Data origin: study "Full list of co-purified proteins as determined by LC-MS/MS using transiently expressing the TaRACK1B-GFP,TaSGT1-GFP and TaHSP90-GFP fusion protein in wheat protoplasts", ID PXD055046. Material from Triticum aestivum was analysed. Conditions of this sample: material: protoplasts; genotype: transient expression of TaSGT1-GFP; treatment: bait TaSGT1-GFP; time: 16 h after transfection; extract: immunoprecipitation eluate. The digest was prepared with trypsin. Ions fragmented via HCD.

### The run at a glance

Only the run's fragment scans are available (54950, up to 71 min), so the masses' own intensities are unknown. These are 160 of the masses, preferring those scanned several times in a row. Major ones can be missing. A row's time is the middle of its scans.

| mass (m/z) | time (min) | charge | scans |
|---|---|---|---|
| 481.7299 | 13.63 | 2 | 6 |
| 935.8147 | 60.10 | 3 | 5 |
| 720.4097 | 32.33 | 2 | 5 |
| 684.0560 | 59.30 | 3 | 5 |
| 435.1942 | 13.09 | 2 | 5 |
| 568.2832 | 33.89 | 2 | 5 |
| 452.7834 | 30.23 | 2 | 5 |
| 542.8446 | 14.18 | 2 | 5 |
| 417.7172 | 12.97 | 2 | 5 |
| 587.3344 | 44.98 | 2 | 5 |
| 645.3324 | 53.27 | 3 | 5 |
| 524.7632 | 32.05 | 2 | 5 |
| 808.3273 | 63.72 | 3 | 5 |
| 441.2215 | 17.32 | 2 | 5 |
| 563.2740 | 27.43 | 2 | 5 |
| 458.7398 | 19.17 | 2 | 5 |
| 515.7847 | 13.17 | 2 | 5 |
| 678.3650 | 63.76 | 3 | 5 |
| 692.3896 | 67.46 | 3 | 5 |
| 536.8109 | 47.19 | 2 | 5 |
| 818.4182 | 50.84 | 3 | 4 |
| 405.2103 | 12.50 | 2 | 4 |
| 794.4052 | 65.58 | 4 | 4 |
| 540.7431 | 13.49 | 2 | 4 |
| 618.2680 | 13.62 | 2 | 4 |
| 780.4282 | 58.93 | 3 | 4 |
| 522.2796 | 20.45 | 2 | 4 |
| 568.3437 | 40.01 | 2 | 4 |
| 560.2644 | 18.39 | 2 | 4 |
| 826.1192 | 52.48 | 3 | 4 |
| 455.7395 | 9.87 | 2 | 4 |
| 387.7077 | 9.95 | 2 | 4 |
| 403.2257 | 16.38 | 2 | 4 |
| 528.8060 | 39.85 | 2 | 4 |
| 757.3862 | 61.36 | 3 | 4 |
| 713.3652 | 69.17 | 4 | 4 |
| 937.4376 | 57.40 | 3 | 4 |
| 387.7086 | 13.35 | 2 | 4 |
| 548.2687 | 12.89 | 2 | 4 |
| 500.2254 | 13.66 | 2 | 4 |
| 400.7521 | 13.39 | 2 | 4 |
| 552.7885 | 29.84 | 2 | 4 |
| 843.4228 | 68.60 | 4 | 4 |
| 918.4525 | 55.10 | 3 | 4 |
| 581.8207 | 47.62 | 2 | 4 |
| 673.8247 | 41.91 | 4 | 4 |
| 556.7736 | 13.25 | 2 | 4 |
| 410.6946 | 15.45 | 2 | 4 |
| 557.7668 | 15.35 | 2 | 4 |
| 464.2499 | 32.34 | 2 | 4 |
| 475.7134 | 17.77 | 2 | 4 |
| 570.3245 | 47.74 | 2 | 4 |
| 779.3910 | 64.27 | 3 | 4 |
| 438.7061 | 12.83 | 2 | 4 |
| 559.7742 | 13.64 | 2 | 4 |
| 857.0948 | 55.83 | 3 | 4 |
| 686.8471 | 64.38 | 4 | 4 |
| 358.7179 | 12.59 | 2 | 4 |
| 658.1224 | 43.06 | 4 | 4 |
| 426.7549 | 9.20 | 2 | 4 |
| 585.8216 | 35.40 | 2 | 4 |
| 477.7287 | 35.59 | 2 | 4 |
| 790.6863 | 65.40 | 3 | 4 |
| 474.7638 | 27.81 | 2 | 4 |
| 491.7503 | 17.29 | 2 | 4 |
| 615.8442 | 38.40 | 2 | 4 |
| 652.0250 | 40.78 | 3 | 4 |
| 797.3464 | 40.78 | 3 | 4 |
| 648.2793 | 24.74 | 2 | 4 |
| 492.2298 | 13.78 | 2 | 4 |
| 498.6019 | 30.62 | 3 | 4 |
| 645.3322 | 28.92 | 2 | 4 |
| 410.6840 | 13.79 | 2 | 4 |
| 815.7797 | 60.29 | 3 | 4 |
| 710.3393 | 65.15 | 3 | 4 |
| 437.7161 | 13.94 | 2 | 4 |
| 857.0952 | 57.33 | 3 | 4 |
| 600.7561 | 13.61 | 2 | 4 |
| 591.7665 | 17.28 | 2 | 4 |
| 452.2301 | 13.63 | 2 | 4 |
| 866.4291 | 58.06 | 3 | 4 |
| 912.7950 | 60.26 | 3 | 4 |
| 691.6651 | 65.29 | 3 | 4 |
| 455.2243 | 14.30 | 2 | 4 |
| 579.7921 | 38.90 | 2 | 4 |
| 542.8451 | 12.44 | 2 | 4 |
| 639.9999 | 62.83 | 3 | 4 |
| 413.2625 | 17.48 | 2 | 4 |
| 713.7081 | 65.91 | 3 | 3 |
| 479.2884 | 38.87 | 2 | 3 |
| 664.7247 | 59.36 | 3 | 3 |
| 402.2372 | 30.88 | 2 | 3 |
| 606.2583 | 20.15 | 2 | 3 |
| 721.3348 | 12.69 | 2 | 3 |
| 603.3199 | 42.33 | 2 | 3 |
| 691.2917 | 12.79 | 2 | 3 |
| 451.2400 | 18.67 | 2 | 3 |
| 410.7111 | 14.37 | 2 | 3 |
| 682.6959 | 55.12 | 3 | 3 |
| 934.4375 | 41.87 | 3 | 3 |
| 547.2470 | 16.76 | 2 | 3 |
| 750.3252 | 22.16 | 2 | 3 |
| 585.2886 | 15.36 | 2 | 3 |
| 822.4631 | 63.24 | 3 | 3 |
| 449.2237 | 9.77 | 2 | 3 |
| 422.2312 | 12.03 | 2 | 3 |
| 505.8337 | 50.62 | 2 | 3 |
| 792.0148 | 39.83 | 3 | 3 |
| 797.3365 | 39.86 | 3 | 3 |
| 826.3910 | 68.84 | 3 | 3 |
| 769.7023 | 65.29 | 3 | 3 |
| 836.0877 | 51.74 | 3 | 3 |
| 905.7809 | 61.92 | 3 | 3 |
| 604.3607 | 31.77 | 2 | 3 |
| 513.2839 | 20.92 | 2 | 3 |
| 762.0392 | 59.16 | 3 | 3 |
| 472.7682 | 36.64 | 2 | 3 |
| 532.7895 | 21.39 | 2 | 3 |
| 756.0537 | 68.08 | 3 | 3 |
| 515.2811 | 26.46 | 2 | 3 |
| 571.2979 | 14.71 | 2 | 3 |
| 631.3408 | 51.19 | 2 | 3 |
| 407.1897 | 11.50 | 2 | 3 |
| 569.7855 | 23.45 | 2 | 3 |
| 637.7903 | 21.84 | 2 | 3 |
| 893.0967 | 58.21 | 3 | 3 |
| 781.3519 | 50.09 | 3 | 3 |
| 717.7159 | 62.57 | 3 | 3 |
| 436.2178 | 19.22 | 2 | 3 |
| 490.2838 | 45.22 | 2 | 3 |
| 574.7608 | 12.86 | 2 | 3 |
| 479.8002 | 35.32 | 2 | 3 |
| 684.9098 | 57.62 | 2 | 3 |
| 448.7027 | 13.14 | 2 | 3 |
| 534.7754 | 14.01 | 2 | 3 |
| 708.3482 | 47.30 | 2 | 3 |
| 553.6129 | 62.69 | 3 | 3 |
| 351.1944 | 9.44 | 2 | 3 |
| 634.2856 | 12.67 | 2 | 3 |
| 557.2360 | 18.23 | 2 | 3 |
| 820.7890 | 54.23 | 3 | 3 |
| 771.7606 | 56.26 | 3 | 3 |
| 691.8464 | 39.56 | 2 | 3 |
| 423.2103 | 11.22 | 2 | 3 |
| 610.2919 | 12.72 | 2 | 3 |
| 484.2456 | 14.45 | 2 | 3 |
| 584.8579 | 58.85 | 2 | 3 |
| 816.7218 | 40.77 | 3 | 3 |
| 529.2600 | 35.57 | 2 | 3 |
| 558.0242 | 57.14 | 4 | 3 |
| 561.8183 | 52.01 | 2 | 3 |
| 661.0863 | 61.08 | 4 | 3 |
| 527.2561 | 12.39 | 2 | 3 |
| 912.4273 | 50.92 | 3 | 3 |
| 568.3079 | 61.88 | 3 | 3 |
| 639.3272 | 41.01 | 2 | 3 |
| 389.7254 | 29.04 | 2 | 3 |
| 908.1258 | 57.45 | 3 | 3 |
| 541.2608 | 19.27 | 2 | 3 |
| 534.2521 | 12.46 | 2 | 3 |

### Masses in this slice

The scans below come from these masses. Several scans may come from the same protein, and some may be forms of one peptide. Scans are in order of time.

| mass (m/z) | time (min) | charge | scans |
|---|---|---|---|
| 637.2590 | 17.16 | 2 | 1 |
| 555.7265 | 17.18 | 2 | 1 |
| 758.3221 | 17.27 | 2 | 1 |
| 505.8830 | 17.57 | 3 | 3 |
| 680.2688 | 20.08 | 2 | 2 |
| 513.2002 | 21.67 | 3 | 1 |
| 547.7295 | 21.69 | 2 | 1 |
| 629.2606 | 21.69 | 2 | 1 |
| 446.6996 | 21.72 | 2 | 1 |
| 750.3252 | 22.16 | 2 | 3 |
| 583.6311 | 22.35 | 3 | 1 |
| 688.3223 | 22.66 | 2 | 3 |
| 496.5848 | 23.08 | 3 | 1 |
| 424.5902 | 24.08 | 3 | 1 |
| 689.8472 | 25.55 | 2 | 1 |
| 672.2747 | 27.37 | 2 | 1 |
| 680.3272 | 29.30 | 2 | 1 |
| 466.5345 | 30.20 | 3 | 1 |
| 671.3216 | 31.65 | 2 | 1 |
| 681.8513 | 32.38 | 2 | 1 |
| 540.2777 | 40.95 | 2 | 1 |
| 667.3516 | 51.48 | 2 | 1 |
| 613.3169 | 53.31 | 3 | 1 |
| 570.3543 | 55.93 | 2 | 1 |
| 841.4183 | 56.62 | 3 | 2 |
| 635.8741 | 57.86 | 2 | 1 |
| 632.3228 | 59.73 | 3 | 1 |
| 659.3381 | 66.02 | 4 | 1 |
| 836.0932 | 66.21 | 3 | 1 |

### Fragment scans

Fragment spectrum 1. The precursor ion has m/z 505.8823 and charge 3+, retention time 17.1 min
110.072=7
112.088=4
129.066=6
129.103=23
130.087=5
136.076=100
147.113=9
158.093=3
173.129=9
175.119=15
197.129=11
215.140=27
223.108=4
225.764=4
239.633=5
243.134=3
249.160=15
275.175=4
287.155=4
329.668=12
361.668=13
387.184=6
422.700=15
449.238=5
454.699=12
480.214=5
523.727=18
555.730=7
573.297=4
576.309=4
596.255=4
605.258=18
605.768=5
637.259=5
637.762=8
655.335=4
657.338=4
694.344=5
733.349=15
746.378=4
Match: EIYSDADEDM[Oxidation]RR (confidence 98%)
Fragment matches: {"y(1)+": 175.119, "y(3)++": 239.633, "y(5)++": 361.668, "y(7)++": 454.699, "y(9)++": 555.730, "y(10)++": 637.259, "b(2)+": 243.134, "y(1)-NH3+": 158.093, "y(5)-CH4SO++": 329.668, "y(7)-CH4SO++": 422.700, "y(9)-CH4SO++": 523.727, "y(10)-CH4SO++": 605.258, "a(2)+": 215.140, "imm R-NH3": 112.088, "imm Y": 136.076}

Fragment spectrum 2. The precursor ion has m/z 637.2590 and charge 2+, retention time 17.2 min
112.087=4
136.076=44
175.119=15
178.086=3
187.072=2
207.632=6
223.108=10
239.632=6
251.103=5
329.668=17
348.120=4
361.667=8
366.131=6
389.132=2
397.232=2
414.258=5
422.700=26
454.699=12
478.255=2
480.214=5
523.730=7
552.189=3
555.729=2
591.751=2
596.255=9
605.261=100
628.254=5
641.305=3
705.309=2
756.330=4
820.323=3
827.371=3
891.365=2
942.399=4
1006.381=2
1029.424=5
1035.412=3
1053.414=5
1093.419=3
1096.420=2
Relative to scan 1, the neutral mass is about 242.12 Da lighter. The peaks in common include scan 1's y(1)+, y(5)++, y(7)++ and y(9)++.
Match: YSDADEDM[Oxidation]RR (confidence 99%)
Fragment matches: {"y(1)+": 175.119, "y(3)+": 478.255, "y(5)++": 361.667, "y(7)++": 454.699, "y(9)++": 555.729, "b(2)+": 251.103, "b(3)+": 366.131, "b(5)+": 552.189, "y(3)-CH4SO+": 414.258, "y(5)-CH4SO++": 329.668, "y(6)-NH3+": 820.323, "y(7)-NH3+": 891.365, "y(7)-CH4SO++": 422.700, "y(9)-NH3+": 1093.419, "y(9)-CH4SO++": 523.730, "b(3)-H2O+": 348.120, "a(2)+": 223.108, "precursor-CH4SO++": 605.261, "precursor-H2O++": 628.254, "int. SDAD": 389.132, "imm R-NH3": 112.087, "imm Y": 136.076}

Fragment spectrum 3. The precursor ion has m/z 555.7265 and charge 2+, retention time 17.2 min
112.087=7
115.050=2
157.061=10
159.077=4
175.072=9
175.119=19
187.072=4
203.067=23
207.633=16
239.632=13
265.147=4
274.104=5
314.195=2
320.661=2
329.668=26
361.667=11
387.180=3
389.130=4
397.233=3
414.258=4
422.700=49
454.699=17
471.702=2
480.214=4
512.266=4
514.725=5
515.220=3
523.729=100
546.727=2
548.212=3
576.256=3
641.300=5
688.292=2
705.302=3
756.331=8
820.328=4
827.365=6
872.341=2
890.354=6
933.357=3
Compared with scan 2, this peptide measures about 163.07 Da lighter. Shared peaks include scan 2's y(1)+, y(5)++ and y(7)++. Shifted by that mass: that scan's b(3)+ to 203.067 (b(2)+ here), b(5)+ to 389.130 (b(4)+ here).
Match: SDADEDM[Oxidation]RR (confidence 99%)
Fragment matches: {"y(1)+": 175.119, "y(5)++": 361.667, "y(7)++": 454.699, "b(2)+": 203.067, "b(3)+": 274.104, "b(4)+": 389.130, "y(2)-NH3+": 314.195, "y(3)-CH4SO+": 414.258, "y(4)-NH3+": 576.256, "y(5)-NH3+": 705.302, "y(5)-CH4SO++": 329.668, "y(6)-NH3+": 820.328, "y(7)-CH4SO++": 422.700, "b(8)-CH4SO+": 872.341, "a(2)+": 175.072, "precursor-CH4SO++": 523.729, "precursor-H2O++": 546.727, "int. EDM[Oxidation]R": 548.212, "imm R-NH3": 112.087}

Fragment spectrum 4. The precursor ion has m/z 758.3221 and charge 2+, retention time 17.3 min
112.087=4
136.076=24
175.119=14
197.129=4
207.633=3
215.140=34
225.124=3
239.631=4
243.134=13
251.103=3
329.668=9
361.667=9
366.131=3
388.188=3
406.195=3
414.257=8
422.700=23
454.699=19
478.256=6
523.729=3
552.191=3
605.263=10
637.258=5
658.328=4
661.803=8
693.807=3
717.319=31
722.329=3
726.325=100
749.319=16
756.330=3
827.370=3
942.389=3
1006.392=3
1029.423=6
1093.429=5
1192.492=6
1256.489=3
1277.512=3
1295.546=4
The same neutral mass as scan 1, in a different charge state and at about the same time. The peaks in common include that scan's b(2)+, y(1)+, y(7)++ and y(10)++.
Match: EIYSDADEDM[Oxidation]RR (confidence 99%)
Fragment matches: {"y(1)+": 175.119, "y(3)+": 478.256, "y(5)+": 722.329, "y(7)++": 454.699, "y(10)++": 637.258, "y(11)++": 693.807, "b(2)+": 243.134, "b(3)+": 406.195, "y(3)-CH4SO+": 414.257, "y(5)-CH4SO+": 658.328, "y(7)-CH4SO++": 422.700, "y(8)-NH3+": 1006.392, "y(9)-NH3+": 1093.429, "y(10)-NH3+": 1256.489, "y(10)-CH4SO++": 605.263, "y(11)-CH4SO++": 661.803, "b(2)-H2O+": 225.124, "b(3)-H2O+": 388.188, "a(2)+": 215.140, "precursor-CH4SO++": 726.325, "precursor-H2O++": 749.319, "int. YSD": 366.131, "imm R-NH3": 112.087, "imm Y": 136.076}

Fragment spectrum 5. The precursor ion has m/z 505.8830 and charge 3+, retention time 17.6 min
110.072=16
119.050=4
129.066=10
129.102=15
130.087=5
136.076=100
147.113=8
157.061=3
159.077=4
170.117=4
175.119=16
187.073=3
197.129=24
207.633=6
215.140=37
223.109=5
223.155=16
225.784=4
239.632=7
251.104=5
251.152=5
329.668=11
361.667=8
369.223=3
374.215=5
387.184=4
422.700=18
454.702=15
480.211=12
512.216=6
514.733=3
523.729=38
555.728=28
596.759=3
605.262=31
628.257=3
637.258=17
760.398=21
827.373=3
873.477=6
Same precursor as scan 1. Shared peaks include scan 1's y(1)+, y(3)++, y(5)++, y(7)++, y(9)++ and y(10)++.
Match: EIYSDADEDM[Oxidation]RR (confidence 99%)
Fragment matches: {"y(1)+": 175.119, "y(3)++": 239.632, "y(5)++": 361.667, "y(7)++": 454.702, "y(8)++": 512.216, "y(9)++": 555.728, "y(10)++": 637.258, "y(3)-CH4SO++": 207.633, "y(5)-CH4SO++": 329.668, "y(7)-CH4SO++": 422.700, "y(8)-CH4SO++": 480.211, "y(9)-CH4SO++": 523.729, "y(10)-CH4SO++": 605.262, "y(10)-H2O++": 628.257, "a(2)+": 215.140, "int. DA-CO": 159.077, "int. DA": 187.073, "int. YS-CO": 223.109, "int. YS": 251.104, "imm Y": 136.076}

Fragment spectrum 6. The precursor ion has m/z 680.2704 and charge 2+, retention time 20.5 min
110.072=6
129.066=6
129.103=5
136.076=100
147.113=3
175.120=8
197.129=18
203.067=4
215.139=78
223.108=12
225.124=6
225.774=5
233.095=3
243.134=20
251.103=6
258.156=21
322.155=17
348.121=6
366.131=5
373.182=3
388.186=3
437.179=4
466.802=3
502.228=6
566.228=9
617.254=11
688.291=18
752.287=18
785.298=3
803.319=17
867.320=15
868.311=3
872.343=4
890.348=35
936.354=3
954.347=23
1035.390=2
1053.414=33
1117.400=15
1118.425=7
Compared with scan 4, the neutral mass is about 156.10 Da lighter. Shared peaks include that scan's b(2)+ and y(1)+. Moved by the same mass: scan 4's y(3)+ to 322.155 (y(2)+ here), y(5)+ to 566.228 (y(4)+ here).
Match: EIYSDADEDM[Oxidation]R (confidence 99%)
Fragment matches: {"y(1)+": 175.120, "y(2)+": 322.155, "y(3)+": 437.179, "y(4)+": 566.228, "y(6)+": 752.287, "y(7)+": 867.320, "y(8)+": 954.347, "y(9)+": 1117.400, "b(2)+": 243.134, "y(2)-CH4SO+": 258.156, "y(3)-CH4SO+": 373.182, "y(4)-CH4SO+": 502.228, "y(5)-CH4SO+": 617.254, "y(6)-CH4SO+": 688.291, "y(7)-CH4SO+": 803.319, "y(8)-CH4SO+": 890.348, "y(8)-H2O+": 936.354, "y(9)-CH4SO+": 1053.414, "b(2)-H2O+": 225.124, "b(3)-H2O+": 388.186, "a(2)+": 215.139, "int. SD": 203.067, "int. YS-CO": 223.108, "int. YS-H2O": 233.095, "int. YS": 251.103, "int. YSD-H2O": 348.121, "int. YSD": 366.131, "imm Y": 136.076}

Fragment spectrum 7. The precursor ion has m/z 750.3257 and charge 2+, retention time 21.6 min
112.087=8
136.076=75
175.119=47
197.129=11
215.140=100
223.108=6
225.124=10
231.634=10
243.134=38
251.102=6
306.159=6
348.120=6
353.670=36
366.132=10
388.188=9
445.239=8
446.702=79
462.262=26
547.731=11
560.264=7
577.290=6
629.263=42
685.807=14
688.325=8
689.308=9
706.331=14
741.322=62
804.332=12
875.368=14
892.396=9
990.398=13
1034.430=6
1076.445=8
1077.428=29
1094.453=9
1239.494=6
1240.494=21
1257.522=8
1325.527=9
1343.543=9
Compared with scan 1, the neutral mass is about 15.99 Da lighter. Shared peaks include that scan's b(2)+ and y(1)+. Moved by the same mass, divided by the ion's charge: scan 1's y(7)++ to 446.702, y(9)++ to 547.731, y(10)++ to 629.263.
Match: EIYSDADEDMRR (confidence 99%)
Fragment matches: {"y(1)+": 175.119, "y(3)+": 462.262, "y(4)+": 577.290, "y(5)+": 706.331, "y(7)+": 892.396, "y(7)++": 446.702, "y(9)+": 1094.453, "y(9)++": 547.731, "y(10)+": 1257.522, "y(10)++": 629.263, "y(11)++": 685.807, "b(2)+": 243.134, "b(11)+": 1325.527, "y(3)-NH3+": 445.239, "y(4)-NH3+": 560.264, "y(5)-H2O+": 688.325, "y(5)-NH3+": 689.308, "y(6)-NH3+": 804.332, "y(7)-NH3+": 875.368, "y(8)-NH3+": 990.398, "y(9)-H2O+": 1076.445, "y(9)-NH3+": 1077.428, "y(10)-NH3+": 1240.494, "b(2)-H2O+": 225.124, "b(3)-H2O+": 388.188, "a(2)+": 215.140, "precursor-H2O++": 741.322, "int. YS-CO": 223.108, "int. YS": 251.102, "int. YSD-H2O": 348.120, "int. YSD": 366.132, "imm R-NH3": 112.087, "imm Y": 136.076}

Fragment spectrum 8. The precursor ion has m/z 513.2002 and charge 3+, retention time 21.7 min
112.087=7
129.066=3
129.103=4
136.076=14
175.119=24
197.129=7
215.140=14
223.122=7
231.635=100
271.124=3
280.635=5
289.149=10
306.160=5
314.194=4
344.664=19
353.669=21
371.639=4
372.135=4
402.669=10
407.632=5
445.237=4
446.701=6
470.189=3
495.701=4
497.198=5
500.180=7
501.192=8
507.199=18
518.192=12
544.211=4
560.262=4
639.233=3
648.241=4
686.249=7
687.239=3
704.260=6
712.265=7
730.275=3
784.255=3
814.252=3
Compared with scan 7, the neutral mass is about 37.94 Da heavier. The peaks in common include scan 7's y(1)+ and y(7)++. Moved by the same mass, divided by the ion's charge: that scan's y(10)++ to 648.241.
Match: EIYSDADEDMRR + a calcium ion in place of two protons (+37.947 Da) (site open) (confidence 90%)
Fragment matches: {"y(1)+": 175.119, "y(3)++": 231.635, "y(4)++": 289.149, "y(5)++": 353.669, "y(7)++": 446.701, "y(10)++": 648.241, "y(11)+++": 470.189, "y(2)-NH3+": 314.194, "y(3)-NH3+": 445.237, "y(3)-NH3++": 223.122, "y(4)-NH3+": 560.262, "y(4)-NH3++": 280.635, "y(5)-H2O++": 344.664, "y(6)-NH3++": 402.669, "y(10)-H2O++": 639.233, "b(7)-H2O+": 814.252, "a(2)+": 215.140, "precursor-H2O+++": 507.199, "imm R-NH3": 112.087, "imm Y": 136.076}

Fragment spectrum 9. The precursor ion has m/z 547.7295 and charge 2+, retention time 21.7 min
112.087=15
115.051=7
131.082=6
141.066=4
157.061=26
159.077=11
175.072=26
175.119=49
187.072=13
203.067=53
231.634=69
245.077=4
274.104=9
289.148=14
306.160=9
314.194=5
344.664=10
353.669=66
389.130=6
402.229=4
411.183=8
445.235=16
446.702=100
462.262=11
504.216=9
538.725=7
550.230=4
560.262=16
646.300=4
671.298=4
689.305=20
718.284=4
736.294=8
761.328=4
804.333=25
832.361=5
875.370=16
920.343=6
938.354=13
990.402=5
Against scan 3, this peptide measures about 15.99 Da lighter. Shared peaks include scan 3's b(2)+, b(3)+, b(4)+ and y(1)+. Shifted by that mass, divided by the ion's charge: scan 3's y(5)++ to 353.669, y(7)++ to 446.702.
Match: SDADEDMRR (confidence 99%)
Fragment matches: {"y(1)+": 175.119, "y(3)+": 462.262, "y(4)++": 289.148, "y(5)++": 353.669, "y(6)++": 411.183, "y(7)++": 446.702, "y(8)++": 504.216, "b(2)+": 203.067, "b(3)+": 274.104, "b(4)+": 389.130, "b(8)+": 920.343, "y(2)-NH3+": 314.194, "y(3)-NH3+": 445.235, "y(4)-NH3+": 560.262, "y(5)-NH3+": 689.305, "y(5)-H2O++": 344.664, "y(6)-NH3+": 804.333, "y(7)-NH3+": 875.370, "y(8)-NH3+": 990.402, "a(2)+": 175.072, "precursor-H2O++": 538.725, "int. DA-CO": 159.077, "int. DA": 187.072, "int. DE": 245.077, "imm R-NH3": 112.087}

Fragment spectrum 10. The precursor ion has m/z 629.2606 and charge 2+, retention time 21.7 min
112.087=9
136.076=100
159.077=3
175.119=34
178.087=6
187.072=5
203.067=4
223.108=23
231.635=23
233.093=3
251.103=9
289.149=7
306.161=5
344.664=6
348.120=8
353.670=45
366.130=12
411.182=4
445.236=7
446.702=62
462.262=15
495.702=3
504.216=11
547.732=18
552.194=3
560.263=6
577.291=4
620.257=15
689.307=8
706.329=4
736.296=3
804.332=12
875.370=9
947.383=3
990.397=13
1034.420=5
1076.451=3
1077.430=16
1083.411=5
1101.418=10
Relative to scan 2, this peptide measures about 16.00 Da lighter. Shared peaks include scan 2's b(2)+, b(3)+, b(5)+ and y(1)+. Shifted by that mass, divided by the ion's charge: scan 2's y(3)+ to 462.262, y(5)++ to 353.670, y(7)++ to 446.702, y(9)++ to 547.732.
Match: YSDADEDMRR (confidence 99%)
Fragment matches: {"y(1)+": 175.119, "y(3)+": 462.262, "y(4)+": 577.291, "y(5)+": 706.329, "y(5)++": 353.670, "y(6)++": 411.182, "y(7)++": 446.702, "y(8)++": 504.216, "y(9)++": 547.732, "b(2)+": 251.103, "b(3)+": 366.130, "b(5)+": 552.194, "b(9)+": 1083.411, "y(3)-NH3+": 445.236, "y(4)-NH3+": 560.263, "y(5)-NH3+": 689.307, "y(5)-H2O++": 344.664, "y(6)-NH3+": 804.332, "y(7)-NH3+": 875.370, "y(8)-NH3+": 990.397, "y(8)-NH3++": 495.702, "y(9)-H2O+": 1076.451, "y(9)-NH3+": 1077.430, "b(2)-H2O+": 233.093, "b(3)-H2O+": 348.120, "a(2)+": 223.108, "precursor-H2O++": 620.257, "int. DA-CO": 159.077, "int. DA": 187.072, "int. SD": 203.067, "imm R-NH3": 112.087, "imm Y": 136.076}

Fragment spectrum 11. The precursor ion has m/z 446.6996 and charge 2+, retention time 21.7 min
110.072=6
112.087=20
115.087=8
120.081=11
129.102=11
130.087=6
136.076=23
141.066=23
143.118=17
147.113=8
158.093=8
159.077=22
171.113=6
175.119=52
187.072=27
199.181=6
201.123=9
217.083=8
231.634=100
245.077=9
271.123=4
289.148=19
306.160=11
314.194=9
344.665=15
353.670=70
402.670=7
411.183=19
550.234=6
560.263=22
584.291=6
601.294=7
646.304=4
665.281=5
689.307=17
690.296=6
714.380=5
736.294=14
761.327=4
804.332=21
Relative to scan 9, this peptide measures about 202.06 Da lighter. Shared peaks include that scan's y(1)+, y(4)++, y(5)++ and y(6)++. Shifted by that mass: that scan's b(4)+ to 187.072 (b(2)+ here).
Match: ADEDMRR (confidence 98%)
Fragment matches: {"y(1)+": 175.119, "y(4)++": 289.148, "y(5)++": 353.670, "y(6)++": 411.183, "b(2)+": 187.072, "y(1)-NH3+": 158.093, "y(2)-NH3+": 314.194, "y(4)-NH3+": 560.263, "y(5)-NH3+": 689.307, "y(5)-H2O++": 344.665, "y(6)-NH3+": 804.332, "y(6)-NH3++": 402.670, "a(2)+": 159.077, "int. DE-CO": 217.083, "int. DE": 245.077, "imm R-NH3": 112.087}

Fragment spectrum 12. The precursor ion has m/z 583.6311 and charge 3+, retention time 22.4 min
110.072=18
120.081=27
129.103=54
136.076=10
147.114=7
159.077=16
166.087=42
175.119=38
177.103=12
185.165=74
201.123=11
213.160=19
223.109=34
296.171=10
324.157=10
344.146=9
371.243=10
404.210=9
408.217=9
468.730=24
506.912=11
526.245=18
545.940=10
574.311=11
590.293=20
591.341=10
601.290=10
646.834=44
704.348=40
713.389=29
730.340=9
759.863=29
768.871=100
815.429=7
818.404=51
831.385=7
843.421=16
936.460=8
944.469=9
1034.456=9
Match: IVEDLKDESEPYRR (confidence 99%)
Fragment matches: {"y(1)+": 175.119, "y(4)+": 591.341, "y(4)++": 296.171, "y(6)++": 404.210, "y(7)+": 936.460, "y(7)++": 468.730, "y(8)++": 526.245, "y(9)++": 590.293, "y(10)++": 646.834, "y(11)++": 704.348, "y(12)++": 768.871, "y(13)++": 818.404, "y(13)+++": 545.940, "b(2)+": 213.160, "y(4)-NH3+": 574.311, "y(8)-NH3+": 1034.456, "y(12)-H2O++": 759.863, "a(2)+": 185.165, "int. VED": 344.146, "imm Y": 136.076}

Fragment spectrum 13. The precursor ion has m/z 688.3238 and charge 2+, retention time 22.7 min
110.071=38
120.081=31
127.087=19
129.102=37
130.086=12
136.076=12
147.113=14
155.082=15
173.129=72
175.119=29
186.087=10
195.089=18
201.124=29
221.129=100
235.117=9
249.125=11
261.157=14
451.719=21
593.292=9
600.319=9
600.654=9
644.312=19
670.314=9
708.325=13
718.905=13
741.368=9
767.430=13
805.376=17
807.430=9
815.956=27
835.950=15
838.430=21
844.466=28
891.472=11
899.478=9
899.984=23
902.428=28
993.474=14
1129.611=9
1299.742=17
Match: TVEGSPPDGM[Oxidation]ELK (confidence 99%)
Fragment matches: {"y(1)+": 147.113, "y(5)+": 593.292, "y(6)+": 708.325, "y(7)+": 805.376, "y(8)+": 902.428, "y(8)++": 451.719, "b(2)+": 201.124, "y(1)-H2O+": 129.102, "y(1)-NH3+": 130.086, "y(8)-CH4SO+": 838.430, "a(2)+": 173.129}

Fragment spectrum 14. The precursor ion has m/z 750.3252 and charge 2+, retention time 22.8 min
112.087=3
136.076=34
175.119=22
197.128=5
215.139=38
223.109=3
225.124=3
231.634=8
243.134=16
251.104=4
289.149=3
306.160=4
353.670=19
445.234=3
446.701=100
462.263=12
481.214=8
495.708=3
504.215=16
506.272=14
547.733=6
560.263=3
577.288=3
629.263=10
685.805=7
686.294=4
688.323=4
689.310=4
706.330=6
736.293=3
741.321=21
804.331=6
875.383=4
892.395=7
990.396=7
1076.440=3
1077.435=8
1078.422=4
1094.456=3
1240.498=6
The same precursor as scan 7. Recurring here: scan 7's y(4)+, y(5)+, y(7)+, y(7)++, y(9)+, y(9)++, y(10)++ and y(11)++.
Match: EIYSDADEDMRR (confidence 99%)
Fragment matches: {"y(1)+": 175.119, "y(3)+": 462.263, "y(4)+": 577.288, "y(5)+": 706.330, "y(7)+": 892.395, "y(7)++": 446.701, "y(8)++": 504.215, "y(9)+": 1094.456, "y(9)++": 547.733, "y(10)++": 629.263, "y(11)++": 685.805, "b(2)+": 243.134, "y(3)-NH3+": 445.234, "y(4)-NH3+": 560.263, "y(5)-H2O+": 688.323, "y(5)-NH3+": 689.310, "y(6)-NH3+": 804.331, "y(8)-NH3+": 990.396, "y(9)-H2O+": 1076.440, "y(9)-NH3+": 1077.435, "y(10)-NH3+": 1240.498, "b(2)-H2O+": 225.124, "a(2)+": 215.139, "precursor-H2O++": 741.321, "int. YS-CO": 223.109, "int. YS": 251.104, "imm R-NH3": 112.087, "imm Y": 136.076}

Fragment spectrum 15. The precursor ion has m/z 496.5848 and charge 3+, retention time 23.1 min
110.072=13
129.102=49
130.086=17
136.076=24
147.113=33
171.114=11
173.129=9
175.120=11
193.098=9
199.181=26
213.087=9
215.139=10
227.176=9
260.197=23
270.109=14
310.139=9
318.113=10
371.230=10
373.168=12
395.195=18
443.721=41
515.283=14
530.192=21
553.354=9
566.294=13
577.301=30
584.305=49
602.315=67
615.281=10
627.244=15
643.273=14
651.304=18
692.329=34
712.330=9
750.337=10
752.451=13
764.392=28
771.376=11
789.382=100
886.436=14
Match: KTVEGSPPDGMELK (confidence 99%)
Fragment matches: {"y(1)+": 147.113, "y(2)+": 260.197, "y(5)+": 577.301, "y(6)+": 692.329, "y(7)+": 789.382, "y(7)++": 395.195, "y(8)+": 886.436, "y(8)++": 443.721, "b(5)+": 515.283, "b(6)+": 602.315, "y(1)-H2O+": 129.102, "y(1)-NH3+": 130.086, "y(3)-H2O+": 371.230, "y(7)-H2O+": 771.376, "b(6)-H2O+": 584.305, "int. PD": 213.087, "int. PDG": 270.109, "int. PPD": 310.139, "int. GME": 318.113, "int. PDGME": 530.192, "int. PPDGME": 627.244, "int. PDGMEL": 643.273}

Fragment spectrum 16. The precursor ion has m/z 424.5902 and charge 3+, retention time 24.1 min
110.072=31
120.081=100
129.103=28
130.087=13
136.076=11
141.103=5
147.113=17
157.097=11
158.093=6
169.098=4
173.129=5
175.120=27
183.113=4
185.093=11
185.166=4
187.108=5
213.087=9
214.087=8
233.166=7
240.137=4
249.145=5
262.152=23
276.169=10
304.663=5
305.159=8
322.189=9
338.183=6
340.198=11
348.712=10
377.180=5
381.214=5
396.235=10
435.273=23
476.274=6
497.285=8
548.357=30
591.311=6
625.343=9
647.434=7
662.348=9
Match: RKPDQVIIFR (confidence 99%)
Fragment matches: {"y(1)+": 175.120, "y(2)+": 322.189, "y(3)+": 435.273, "y(4)+": 548.357, "b(4)+": 497.285, "b(4)++": 249.145, "b(5)+": 625.343, "y(1)-NH3+": 158.093, "y(2)-NH3+": 305.159, "b(4)-H2O++": 240.137, "b(5)-NH3++": 304.663, "int. PD-CO": 185.093, "int. PD": 213.087, "imm F": 120.081}

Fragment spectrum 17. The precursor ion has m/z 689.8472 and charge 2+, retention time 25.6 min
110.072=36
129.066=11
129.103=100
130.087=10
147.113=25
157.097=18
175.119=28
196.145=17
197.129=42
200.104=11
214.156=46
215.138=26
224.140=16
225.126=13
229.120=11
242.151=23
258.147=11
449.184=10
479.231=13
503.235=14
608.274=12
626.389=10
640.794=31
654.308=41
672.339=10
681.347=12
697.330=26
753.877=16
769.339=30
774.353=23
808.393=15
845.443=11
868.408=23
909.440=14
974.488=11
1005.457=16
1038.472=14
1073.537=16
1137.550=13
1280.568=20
Match: QLVETTVEM[Oxidation]ANK (confidence 99%)
Fragment matches: {"y(1)+": 147.113, "y(4)+": 479.231, "y(5)+": 608.274, "y(7)+": 808.393, "y(8)+": 909.440, "y(9)+": 1038.472, "y(10)+": 1137.550, "b(2)+": 242.151, "y(1)-H2O+": 129.103, "y(1)-NH3+": 130.087, "y(8)-CH4SO+": 845.443, "y(9)-CH4SO+": 974.488, "b(2)-H2O+": 224.140, "b(2)-NH3+": 225.126, "a(2)+": 214.156}

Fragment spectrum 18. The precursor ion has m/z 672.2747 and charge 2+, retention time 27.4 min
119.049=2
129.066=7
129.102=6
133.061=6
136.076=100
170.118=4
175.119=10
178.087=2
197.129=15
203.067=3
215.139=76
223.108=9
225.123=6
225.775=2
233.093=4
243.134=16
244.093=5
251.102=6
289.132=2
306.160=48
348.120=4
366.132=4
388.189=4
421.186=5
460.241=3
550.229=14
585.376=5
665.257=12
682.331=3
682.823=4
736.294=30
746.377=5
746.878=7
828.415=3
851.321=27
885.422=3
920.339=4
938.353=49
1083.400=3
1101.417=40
Compared with scan 6, the neutral mass is about 15.99 Da lighter. Recurring here: scan 6's b(2)+ and y(1)+. Shifted by that mass: scan 6's y(2)+ to 306.160, y(3)+ to 421.186, y(4)+ to 550.229, y(6)+ to 736.294, y(7)+ to 851.321.
Match: EIYSDADEDMR (confidence 99%)
Fragment matches: {"y(1)+": 175.119, "y(2)+": 306.160, "y(3)+": 421.186, "y(4)+": 550.229, "y(5)+": 665.257, "y(6)+": 736.294, "y(7)+": 851.321, "y(8)+": 938.353, "y(9)+": 1101.417, "b(2)+": 243.134, "y(2)-NH3+": 289.132, "y(8)-H2O+": 920.339, "y(9)-H2O+": 1083.400, "b(2)-H2O+": 225.123, "b(3)-H2O+": 388.189, "a(2)+": 215.139, "int. SD": 203.067, "int. YS-CO": 223.108, "int. YS-H2O": 233.093, "int. YS": 251.102, "int. YSD-H2O": 348.120, "int. YSD": 366.132, "imm Y": 136.076}

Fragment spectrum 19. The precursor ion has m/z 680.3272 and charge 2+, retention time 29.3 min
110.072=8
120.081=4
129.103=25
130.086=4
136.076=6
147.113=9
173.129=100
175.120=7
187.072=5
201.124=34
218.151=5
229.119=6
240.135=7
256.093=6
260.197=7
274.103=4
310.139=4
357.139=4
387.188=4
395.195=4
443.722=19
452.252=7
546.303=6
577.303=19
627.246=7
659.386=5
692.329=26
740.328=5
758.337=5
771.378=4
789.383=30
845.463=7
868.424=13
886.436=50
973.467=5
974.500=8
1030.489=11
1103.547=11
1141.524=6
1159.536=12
Compared with scan 13, this peptide measures about 15.99 Da lighter. Recurring here: scan 13's b(2)+ and y(1)+. Moved by the same mass, divided by the ion's charge: scan 13's y(5)+ to 577.303, y(6)+ to 692.329, y(7)+ to 789.383, y(8)+ to 886.436, y(8)++ to 443.722.
Match: TVEGSPPDGMELK (confidence 99%)
Fragment matches: {"y(1)+": 147.113, "y(2)+": 260.197, "y(5)+": 577.303, "y(6)+": 692.329, "y(7)+": 789.383, "y(7)++": 395.195, "y(8)+": 886.436, "y(8)++": 443.722, "y(9)+": 973.467, "y(10)+": 1030.489, "y(11)+": 1159.536, "b(2)+": 201.124, "b(4)+": 387.188, "y(1)-H2O+": 129.103, "y(1)-NH3+": 130.086, "y(7)-H2O+": 771.378, "y(8)-H2O+": 868.424, "y(11)-H2O+": 1141.524, "a(2)+": 173.129, "int. EG": 187.072, "int. VE": 229.119, "int. EGS-H2O": 256.093, "int. EGS": 274.103, "int. PPD": 310.139, "int. PPDGME": 627.246}

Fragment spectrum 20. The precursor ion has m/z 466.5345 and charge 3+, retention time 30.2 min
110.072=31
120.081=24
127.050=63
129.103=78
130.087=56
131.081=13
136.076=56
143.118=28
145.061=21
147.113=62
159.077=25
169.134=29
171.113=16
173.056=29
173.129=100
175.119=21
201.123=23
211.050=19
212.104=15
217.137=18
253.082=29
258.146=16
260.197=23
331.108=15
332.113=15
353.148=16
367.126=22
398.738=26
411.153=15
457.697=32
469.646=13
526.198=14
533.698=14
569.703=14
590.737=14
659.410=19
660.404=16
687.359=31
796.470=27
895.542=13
Match: TVEGSPPDGMELK with a calcium ion in place of two protons (+37.947 Da) (unlocalised) (confidence 40%)
Fragment matches: {"y(1)+": 147.113, "y(2)+": 260.197, "b(2)+": 201.123, "y(1)-H2O+": 129.103, "y(1)-NH3+": 130.087, "y(10)-NH3++": 526.198, "y(11)-NH3++": 590.737, "a(2)+": 173.129}

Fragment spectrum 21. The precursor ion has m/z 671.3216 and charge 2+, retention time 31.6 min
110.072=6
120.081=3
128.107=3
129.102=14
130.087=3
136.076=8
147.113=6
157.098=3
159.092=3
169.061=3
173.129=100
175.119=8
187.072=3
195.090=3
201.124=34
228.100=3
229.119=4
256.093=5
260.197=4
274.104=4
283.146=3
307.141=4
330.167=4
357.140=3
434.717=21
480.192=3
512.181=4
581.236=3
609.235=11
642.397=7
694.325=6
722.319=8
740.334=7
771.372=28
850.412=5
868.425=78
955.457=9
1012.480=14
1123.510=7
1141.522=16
Relative to scan 19, the neutral mass is about 18.01 Da lighter. Shared peaks include scan 19's b(2)+, y(1)+ and y(2)+. Shifted by that mass, divided by the ion's charge: scan 19's y(7)+ to 771.372, y(8)+ to 868.425, y(8)++ to 434.717, y(9)+ to 955.457, y(10)+ to 1012.480.
Match: TVEGSPPD[Dehydrated]GMELK (confidence 60%); TVEGSPPDGME[Dehydrated]LK (confidence 25%)
Fragment matches (best match): {"y(1)+": 147.113, "y(2)+": 260.197, "y(7)+": 771.372, "y(8)+": 868.425, "y(8)++": 434.717, "y(9)+": 955.457, "y(10)+": 1012.480, "y(11)+": 1141.522, "b(2)+": 201.124, "b(3)+": 330.167, "y(1)-H2O+": 129.102, "y(1)-NH3+": 130.087, "y(8)-H2O+": 850.412, "y(11)-H2O+": 1123.510, "a(2)+": 173.129, "int. EG-H2O": 169.061, "int. EG": 187.072, "int. VE": 229.119, "int. EGS-H2O": 256.093, "int. EGS": 274.104, "int. PPD[Dehydrated]GM": 480.192, "int. PD[Dehydrated]GME": 512.181, "int. PPD[Dehydrated]GME": 609.235}

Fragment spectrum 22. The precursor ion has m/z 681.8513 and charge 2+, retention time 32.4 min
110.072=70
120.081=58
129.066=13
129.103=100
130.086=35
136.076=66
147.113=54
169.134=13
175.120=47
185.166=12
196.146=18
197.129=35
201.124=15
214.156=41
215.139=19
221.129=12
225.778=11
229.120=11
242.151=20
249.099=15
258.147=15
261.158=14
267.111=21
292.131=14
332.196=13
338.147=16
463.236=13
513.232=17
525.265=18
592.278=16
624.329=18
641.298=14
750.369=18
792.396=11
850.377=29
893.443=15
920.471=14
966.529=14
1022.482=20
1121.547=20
Relative to scan 17, the neutral mass is about 15.99 Da lighter. The peaks in common include that scan's b(2)+ and y(1)+. Shifted by that mass: scan 17's y(4)+ to 463.236, y(5)+ to 592.278, y(7)+ to 792.396, y(8)+ to 893.443, y(9)+ to 1022.482.
Match: QLVETTVEMANK (confidence 99%)
Fragment matches: {"y(1)+": 147.113, "y(2)+": 261.158, "y(3)+": 332.196, "y(4)+": 463.236, "y(5)+": 592.278, "y(7)+": 792.396, "y(8)+": 893.443, "y(9)+": 1022.482, "y(10)+": 1121.547, "b(2)+": 242.151, "y(1)-H2O+": 129.103, "y(1)-NH3+": 130.086, "a(2)+": 214.156}

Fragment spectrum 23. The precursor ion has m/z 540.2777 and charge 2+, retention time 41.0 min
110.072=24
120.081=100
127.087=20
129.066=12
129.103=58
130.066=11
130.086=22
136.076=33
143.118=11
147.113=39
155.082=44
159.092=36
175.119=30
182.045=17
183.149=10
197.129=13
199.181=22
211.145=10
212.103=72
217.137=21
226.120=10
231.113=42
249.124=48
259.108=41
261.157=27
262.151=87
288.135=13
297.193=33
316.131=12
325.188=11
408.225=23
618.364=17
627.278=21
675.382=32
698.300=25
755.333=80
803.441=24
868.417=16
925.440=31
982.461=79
Match: EFGAGPLFNK (confidence 99%)
Fragment matches: {"y(1)+": 147.113, "y(2)+": 261.157, "y(3)+": 408.225, "y(5)+": 618.364, "y(6)+": 675.382, "y(8)+": 803.441, "y(1)-H2O+": 129.103, "y(1)-NH3+": 130.086, "b(2)-H2O+": 259.108, "b(3)-H2O+": 316.131, "a(2)+": 249.124, "int. AGP": 226.120, "imm F": 120.081}

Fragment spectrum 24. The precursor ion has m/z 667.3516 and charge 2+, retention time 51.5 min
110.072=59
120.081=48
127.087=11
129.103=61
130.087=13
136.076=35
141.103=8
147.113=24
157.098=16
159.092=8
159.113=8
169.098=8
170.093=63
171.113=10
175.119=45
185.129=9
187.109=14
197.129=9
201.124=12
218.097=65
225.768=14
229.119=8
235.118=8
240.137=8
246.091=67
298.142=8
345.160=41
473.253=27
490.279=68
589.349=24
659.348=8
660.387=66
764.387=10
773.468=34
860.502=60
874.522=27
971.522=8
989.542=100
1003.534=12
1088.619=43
Match: NMVESLAVPAFR (confidence 99%)
Fragment matches: {"y(1)+": 175.119, "y(4)+": 490.279, "y(5)+": 589.349, "y(6)+": 660.387, "y(7)+": 773.468, "y(8)+": 860.502, "y(9)+": 989.542, "y(10)+": 1088.619, "b(2)+": 246.091, "b(3)+": 345.160, "y(4)-NH3+": 473.253, "a(2)+": 218.097, "int. PA-CO": 141.103, "int. PA": 169.098, "int. AV": 171.113, "int. LA": 185.129, "int. VP": 197.129, "int. SL": 201.124, "int. VE": 229.119, "imm F": 120.081}

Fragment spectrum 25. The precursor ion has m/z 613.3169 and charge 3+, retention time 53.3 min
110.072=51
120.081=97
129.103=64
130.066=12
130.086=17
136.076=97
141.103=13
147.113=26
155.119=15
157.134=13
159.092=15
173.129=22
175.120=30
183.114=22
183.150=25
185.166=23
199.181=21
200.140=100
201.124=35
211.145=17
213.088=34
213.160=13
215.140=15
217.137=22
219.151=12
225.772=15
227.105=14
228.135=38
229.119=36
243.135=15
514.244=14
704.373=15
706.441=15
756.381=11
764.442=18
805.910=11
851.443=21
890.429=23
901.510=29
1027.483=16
Match: NLVEIIEHGLSDENQK (confidence 90%)
Fragment matches: {"y(1)+": 147.113, "y(8)+": 890.429, "y(9)+": 1027.483, "y(9)++": 514.244, "y(13)++": 756.381, "y(14)++": 805.910, "b(2)+": 228.135, "y(1)-H2O+": 129.103, "y(1)-NH3+": 130.086, "a(2)+": 200.140, "imm H": 110.072}

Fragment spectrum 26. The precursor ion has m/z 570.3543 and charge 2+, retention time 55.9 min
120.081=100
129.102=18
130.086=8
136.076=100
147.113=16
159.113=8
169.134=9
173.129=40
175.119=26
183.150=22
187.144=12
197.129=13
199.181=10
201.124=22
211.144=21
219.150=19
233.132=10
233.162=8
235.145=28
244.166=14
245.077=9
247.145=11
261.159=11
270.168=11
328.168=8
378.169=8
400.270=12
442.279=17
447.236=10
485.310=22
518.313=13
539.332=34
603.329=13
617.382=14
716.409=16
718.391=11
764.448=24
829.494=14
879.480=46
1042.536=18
Match: VPLILGVWGGK as its M+1 isotope (confidence 90%)
Fragment matches: {"y(1)+": 147.113, "y(3)+": 261.159, "y(4)+": 447.236, "y(6)+": 603.329, "y(7)+": 716.409, "y(8)+": 829.494, "b(2)+": 197.129, "y(1)-H2O+": 129.102, "y(1)-NH3+": 130.086, "a(2)+": 169.134}
Probably mixed in: VYDFVVMLR, charge 2, m/z 571.31; its peaks: y(1)+ 175.119, b(3)+ 378.169, y(4)+ 518.313, y(5)+ 617.382, y(6)+ 764.448, y(7)+ 879.480, y(8)+ 1042.536

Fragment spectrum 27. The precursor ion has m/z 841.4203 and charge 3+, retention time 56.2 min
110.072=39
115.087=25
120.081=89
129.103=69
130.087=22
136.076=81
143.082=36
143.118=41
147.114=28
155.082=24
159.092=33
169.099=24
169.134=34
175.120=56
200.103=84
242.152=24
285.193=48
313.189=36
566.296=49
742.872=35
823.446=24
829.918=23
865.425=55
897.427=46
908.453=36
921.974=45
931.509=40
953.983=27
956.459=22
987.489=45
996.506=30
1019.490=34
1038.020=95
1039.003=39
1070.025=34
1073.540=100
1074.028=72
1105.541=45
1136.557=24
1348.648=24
Match: AAGLATMIAAM[Oxidation]RPDIDNIDEYVR (confidence 99%)
Fragment matches: {"y(1)+": 175.120, "y(4)+": 566.296, "y(7)+": 908.453, "y(9)+": 1136.557, "y(11)+": 1348.648, "y(15)++": 897.427, "y(16)++": 953.983, "y(17)++": 1019.490, "y(18)++": 1070.025, "y(19)++": 1105.541, "b(2)+": 143.082, "b(3)+": 200.103, "b(4)+": 313.189, "y(16)-CH4SO++": 921.974, "y(17)-CH4SO++": 987.489, "y(18)-CH4SO++": 1038.020, "y(19)-CH4SO++": 1073.540, "a(2)+": 115.087, "a(4)+": 285.193, "int. AGL": 242.152, "imm Y": 136.076}

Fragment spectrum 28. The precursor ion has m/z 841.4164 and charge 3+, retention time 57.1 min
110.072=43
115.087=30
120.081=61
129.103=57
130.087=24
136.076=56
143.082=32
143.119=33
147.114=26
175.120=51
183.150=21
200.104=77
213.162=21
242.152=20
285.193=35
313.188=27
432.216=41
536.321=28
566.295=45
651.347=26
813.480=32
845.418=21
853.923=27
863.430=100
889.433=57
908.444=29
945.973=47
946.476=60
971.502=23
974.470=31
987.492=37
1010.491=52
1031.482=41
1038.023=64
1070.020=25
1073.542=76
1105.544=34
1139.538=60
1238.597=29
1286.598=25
Same precursor as scan 27. A modification may sit on another residue here, which would move the fragments between the two sites. The peaks in common include scan 27's b(2)+, b(3)+, b(4)+, y(1)+, y(4)+, y(7)+, y(18)++ and y(19)++.
Match: AAGLATM[Oxidation]IAAMRPDIDNIDEYVR (confidence 90%)
Fragment matches: {"y(1)+": 175.120, "y(4)+": 566.295, "y(7)+": 908.444, "y(14)++": 853.923, "y(15)++": 889.433, "y(16)++": 945.973, "y(18)++": 1070.020, "y(19)++": 1105.544, "b(2)+": 143.082, "b(3)+": 200.104, "b(4)+": 313.188, "y(17)-H2O++": 1010.491, "y(18)-CH4SO++": 1038.023, "y(19)-CH4SO++": 1073.542, "a(2)+": 115.087, "a(4)+": 285.193, "int. AGL": 242.152, "imm Y": 136.076, "y(16)++ isotope": 946.476}

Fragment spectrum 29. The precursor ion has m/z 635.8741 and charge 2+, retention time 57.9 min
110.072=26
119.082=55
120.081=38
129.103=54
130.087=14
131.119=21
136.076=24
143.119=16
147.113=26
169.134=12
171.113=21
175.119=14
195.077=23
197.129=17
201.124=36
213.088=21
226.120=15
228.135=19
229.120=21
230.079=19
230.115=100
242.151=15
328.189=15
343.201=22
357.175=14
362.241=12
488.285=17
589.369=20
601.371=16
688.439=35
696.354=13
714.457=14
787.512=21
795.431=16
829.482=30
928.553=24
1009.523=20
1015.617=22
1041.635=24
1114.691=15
Match: TQLVDILNNLK (confidence 99%)
Fragment matches: {"y(1)+": 147.113, "y(4)+": 488.285, "y(5)+": 601.371, "y(6)+": 714.457, "y(7)+": 829.482, "y(8)+": 928.553, "y(9)+": 1041.635, "b(2)+": 230.115, "b(3)+": 343.201, "y(1)-H2O+": 129.103, "y(1)-NH3+": 130.087, "b(2)-NH3+": 213.088, "int. LVD": 328.189}
Probably mixed in: VPTPNVSVVDLVVQVSKK, charge 3, m/z 636.71; its peaks: b(2)+ 197.129, y(3)+ 362.241, y(5)+ 589.369, y(6)+ 688.439, y(7)+ 787.512, y(9)+ 1015.617, y(10)+ 1114.691

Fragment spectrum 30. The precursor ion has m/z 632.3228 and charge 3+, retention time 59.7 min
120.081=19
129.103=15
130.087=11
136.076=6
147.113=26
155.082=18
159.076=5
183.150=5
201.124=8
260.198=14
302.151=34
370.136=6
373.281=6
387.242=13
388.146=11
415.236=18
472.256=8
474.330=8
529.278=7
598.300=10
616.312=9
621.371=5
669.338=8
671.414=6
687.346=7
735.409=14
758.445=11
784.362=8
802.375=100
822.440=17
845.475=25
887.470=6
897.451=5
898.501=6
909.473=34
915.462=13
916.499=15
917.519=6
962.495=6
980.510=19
Match: PGFLGGSADLASSNM[Oxidation]TLLK (confidence 99%)
Fragment matches: {"y(1)+": 147.113, "y(2)+": 260.198, "y(3)+": 373.281, "y(4)+": 474.330, "y(5)+": 621.371, "y(6)+": 735.409, "y(7)+": 822.440, "y(8)+": 909.473, "y(9)+": 980.510, "b(2)+": 155.082, "b(3)+": 302.151, "b(4)+": 415.236, "b(5)+": 472.256, "b(6)+": 529.278, "b(7)+": 616.312, "b(8)+": 687.346, "b(9)+": 802.375, "b(10)+": 915.462, "y(1)-H2O+": 129.103, "y(1)-NH3+": 130.087, "y(6)-CH4SO+": 671.414, "y(7)-CH4SO+": 758.445, "y(8)-CH4SO+": 845.475, "y(9)-H2O+": 962.495, "b(7)-H2O+": 598.300, "b(8)-H2O+": 669.338, "b(9)-H2O+": 784.362, "b(10)-H2O+": 897.451, "a(4)+": 387.242, "a(10)+": 887.470, "int. SA": 159.076, "imm F": 120.081}

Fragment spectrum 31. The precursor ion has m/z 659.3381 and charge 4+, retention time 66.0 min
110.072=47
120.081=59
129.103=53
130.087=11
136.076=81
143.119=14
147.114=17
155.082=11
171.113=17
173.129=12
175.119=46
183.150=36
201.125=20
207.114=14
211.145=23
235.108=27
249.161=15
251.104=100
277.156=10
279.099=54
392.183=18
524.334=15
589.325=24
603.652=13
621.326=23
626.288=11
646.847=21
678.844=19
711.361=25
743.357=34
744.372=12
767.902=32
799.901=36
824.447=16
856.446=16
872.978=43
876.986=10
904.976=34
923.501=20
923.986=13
Match: DYIYAVTPLLEDALM[Oxidation]DRDLVHR (confidence 99%)
Fragment matches: {"y(1)+": 175.119, "y(4)+": 524.334, "y(10)++": 621.326, "y(11)++": 678.844, "y(12)++": 743.357, "y(13)++": 799.901, "y(14)++": 856.446, "y(15)++": 904.976, "y(15)+++": 603.652, "b(2)+": 279.099, "b(3)+": 392.183, "b(5)+": 626.288, "y(10)-CH4SO++": 589.325, "y(12)-CH4SO++": 711.361, "y(13)-CH4SO++": 767.902, "y(14)-CH4SO++": 824.447, "y(15)-CH4SO++": 872.978, "a(2)+": 251.104, "int. AV-CO": 143.119, "int. AV": 171.113, "int. VT-CO": 173.129, "int. PL-CO": 183.150, "int. VT": 201.125, "int. YA-CO": 207.114, "int. PL": 211.145, "int. YA": 235.108, "int. YI-CO": 249.161, "int. YI": 277.156, "imm H": 110.072, "imm Y": 136.076}

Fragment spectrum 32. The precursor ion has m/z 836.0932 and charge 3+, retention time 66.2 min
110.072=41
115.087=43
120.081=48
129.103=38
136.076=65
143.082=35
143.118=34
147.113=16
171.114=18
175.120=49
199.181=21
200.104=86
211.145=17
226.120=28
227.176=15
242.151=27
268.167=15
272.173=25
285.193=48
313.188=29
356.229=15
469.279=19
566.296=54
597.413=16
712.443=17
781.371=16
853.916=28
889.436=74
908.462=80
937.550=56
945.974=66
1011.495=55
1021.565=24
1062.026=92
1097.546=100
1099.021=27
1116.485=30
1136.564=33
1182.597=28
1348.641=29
Compared with scan 28, this peptide measures about 15.97 Da lighter. The peaks in common include scan 28's b(2)+, b(3)+, b(4)+, y(1)+, y(4)+, y(14)++, y(15)++ and y(16)++. Moved by the same mass, divided by the ion's charge: that scan's y(18)++ to 1062.026, y(19)++ to 1097.546.
Match: AAGLATMIAAMRPDIDNIDEYVR (confidence 90%)
Fragment matches: {"y(1)+": 175.120, "y(4)+": 566.296, "y(9)+": 1136.564, "y(11)+": 1348.641, "y(14)++": 853.916, "y(15)++": 889.436, "y(16)++": 945.974, "y(17)++": 1011.495, "y(18)++": 1062.026, "y(19)++": 1097.546, "y(21)++": 1182.597, "b(2)+": 143.082, "b(3)+": 200.104, "b(4)+": 313.188, "a(2)+": 115.087, "a(4)+": 285.193, "int. GL-CO": 143.118, "int. GL": 171.114, "int. AGL": 242.151, "imm Y": 136.076}

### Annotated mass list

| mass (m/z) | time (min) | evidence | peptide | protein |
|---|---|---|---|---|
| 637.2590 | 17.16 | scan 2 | YSDADEDM[Oxidation]RR | SGT1 |
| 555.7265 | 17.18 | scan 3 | SDADEDM[Oxidation]RR | SGT1 |
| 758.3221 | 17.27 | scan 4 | EIYSDADEDM[Oxidation]RR | SGT1 |
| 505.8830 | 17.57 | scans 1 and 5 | EIYSDADEDM[Oxidation]RR | SGT1 |
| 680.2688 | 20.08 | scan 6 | EIYSDADEDM[Oxidation]R | SGT1 |
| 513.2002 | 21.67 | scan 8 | EIYSDADEDMRR with a calcium ion in place of two protons (+37.947 Da) (unlocalised) | SGT1 |
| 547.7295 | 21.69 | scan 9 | SDADEDMRR | SGT1 |
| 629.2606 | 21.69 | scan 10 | YSDADEDMRR | SGT1 |
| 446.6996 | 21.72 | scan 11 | ADEDMRR | SGT1 |
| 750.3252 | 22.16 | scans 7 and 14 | EIYSDADEDMRR | SGT1 |
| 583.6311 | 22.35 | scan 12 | IVEDLKDESEPYRR | TOG domain-containing protein (A0A9R1IHS6) |
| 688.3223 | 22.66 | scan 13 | TVEGSPPDGM[Oxidation]ELK | SGT1 |
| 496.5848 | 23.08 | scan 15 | KTVEGSPPDGMELK | SGT1 |
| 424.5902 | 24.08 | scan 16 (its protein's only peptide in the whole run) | RKPDQVIIFR | AGO804 (rests on one peptide) |
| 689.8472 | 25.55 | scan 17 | QLVETTVEM[Oxidation]ANK | TOG domain-containing protein (A0A9R1IHS6) |
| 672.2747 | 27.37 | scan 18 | EIYSDADEDMR | SGT1 |
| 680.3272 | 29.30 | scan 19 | TVEGSPPDGMELK | SGT1 |
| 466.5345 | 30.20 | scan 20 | TVEGSPPDGMELK with a calcium ion in place of two protons (+37.947 Da) (unlocalised) (only a guess) | SGT1, if the peptide is right |
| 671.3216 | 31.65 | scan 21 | TVEGSPPD[Dehydrated]GMELK (site uncertain) | SGT1 |
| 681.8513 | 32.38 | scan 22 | QLVETTVEMANK | TOG domain-containing protein (A0A9R1IHS6) |
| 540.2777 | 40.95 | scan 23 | EFGAGPLFNK | TOG domain-containing protein (A0A9R1IHS6) |
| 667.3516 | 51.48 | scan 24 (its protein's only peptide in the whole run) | NMVESLAVPAFR | Dihydrolipoamide acetyltransferase component of pyruvate dehydrogenase complex (A0A3B6LIS6) (rests on one peptide) |
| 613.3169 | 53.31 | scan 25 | NLVEIIEHGLSDENQK | TOG domain-containing protein (A0A9R1IHS6) |
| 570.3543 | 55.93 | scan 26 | VPLILGVWGGK as its M+1 isotope | - |
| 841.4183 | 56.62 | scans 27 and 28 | AAGLATMIAAM[Oxidation]RPDIDNIDEYVR | TOG domain-containing protein (A0A9R1IHS6) |
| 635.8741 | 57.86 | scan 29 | TQLVDILNNLK | Vps53 N-terminal domain-containing protein (A0A9R1G2X5) |
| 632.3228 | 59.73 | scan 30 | PGFLGGSADLASSNM[Oxidation]TLLK | - |
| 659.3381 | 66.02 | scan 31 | DYIYAVTPLLEDALM[Oxidation]DRDLVHR | TOG domain-containing protein (A0A9R1IHS6) |
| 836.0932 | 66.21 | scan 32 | AAGLATMIAAMRPDIDNIDEYVR | TOG domain-containing protein (A0A9R1IHS6) |

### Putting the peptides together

- Scans 1, 2, 3, 4, 5, 6, 7, 8, 9, 10, 11, 13, 14, 15, 18, 19 and 21: 7 peptides of Protein SGT1 homolog (SGT1, A0A0D3MT28). These scans cover residues 326-337 and 361-374 of its 378 residues. Scan 20 may belong here too.
- Scans 12, 17, 22, 23, 25, 27, 28, 31 and 32: 6 peptides of TOG domain-containing protein (CFC21_087313, A0A9R1IHS6). These scans cover residues 502-511, 580-602, 662-677, 809-820, 830-843 and 1142-1163 of its 1282 residues.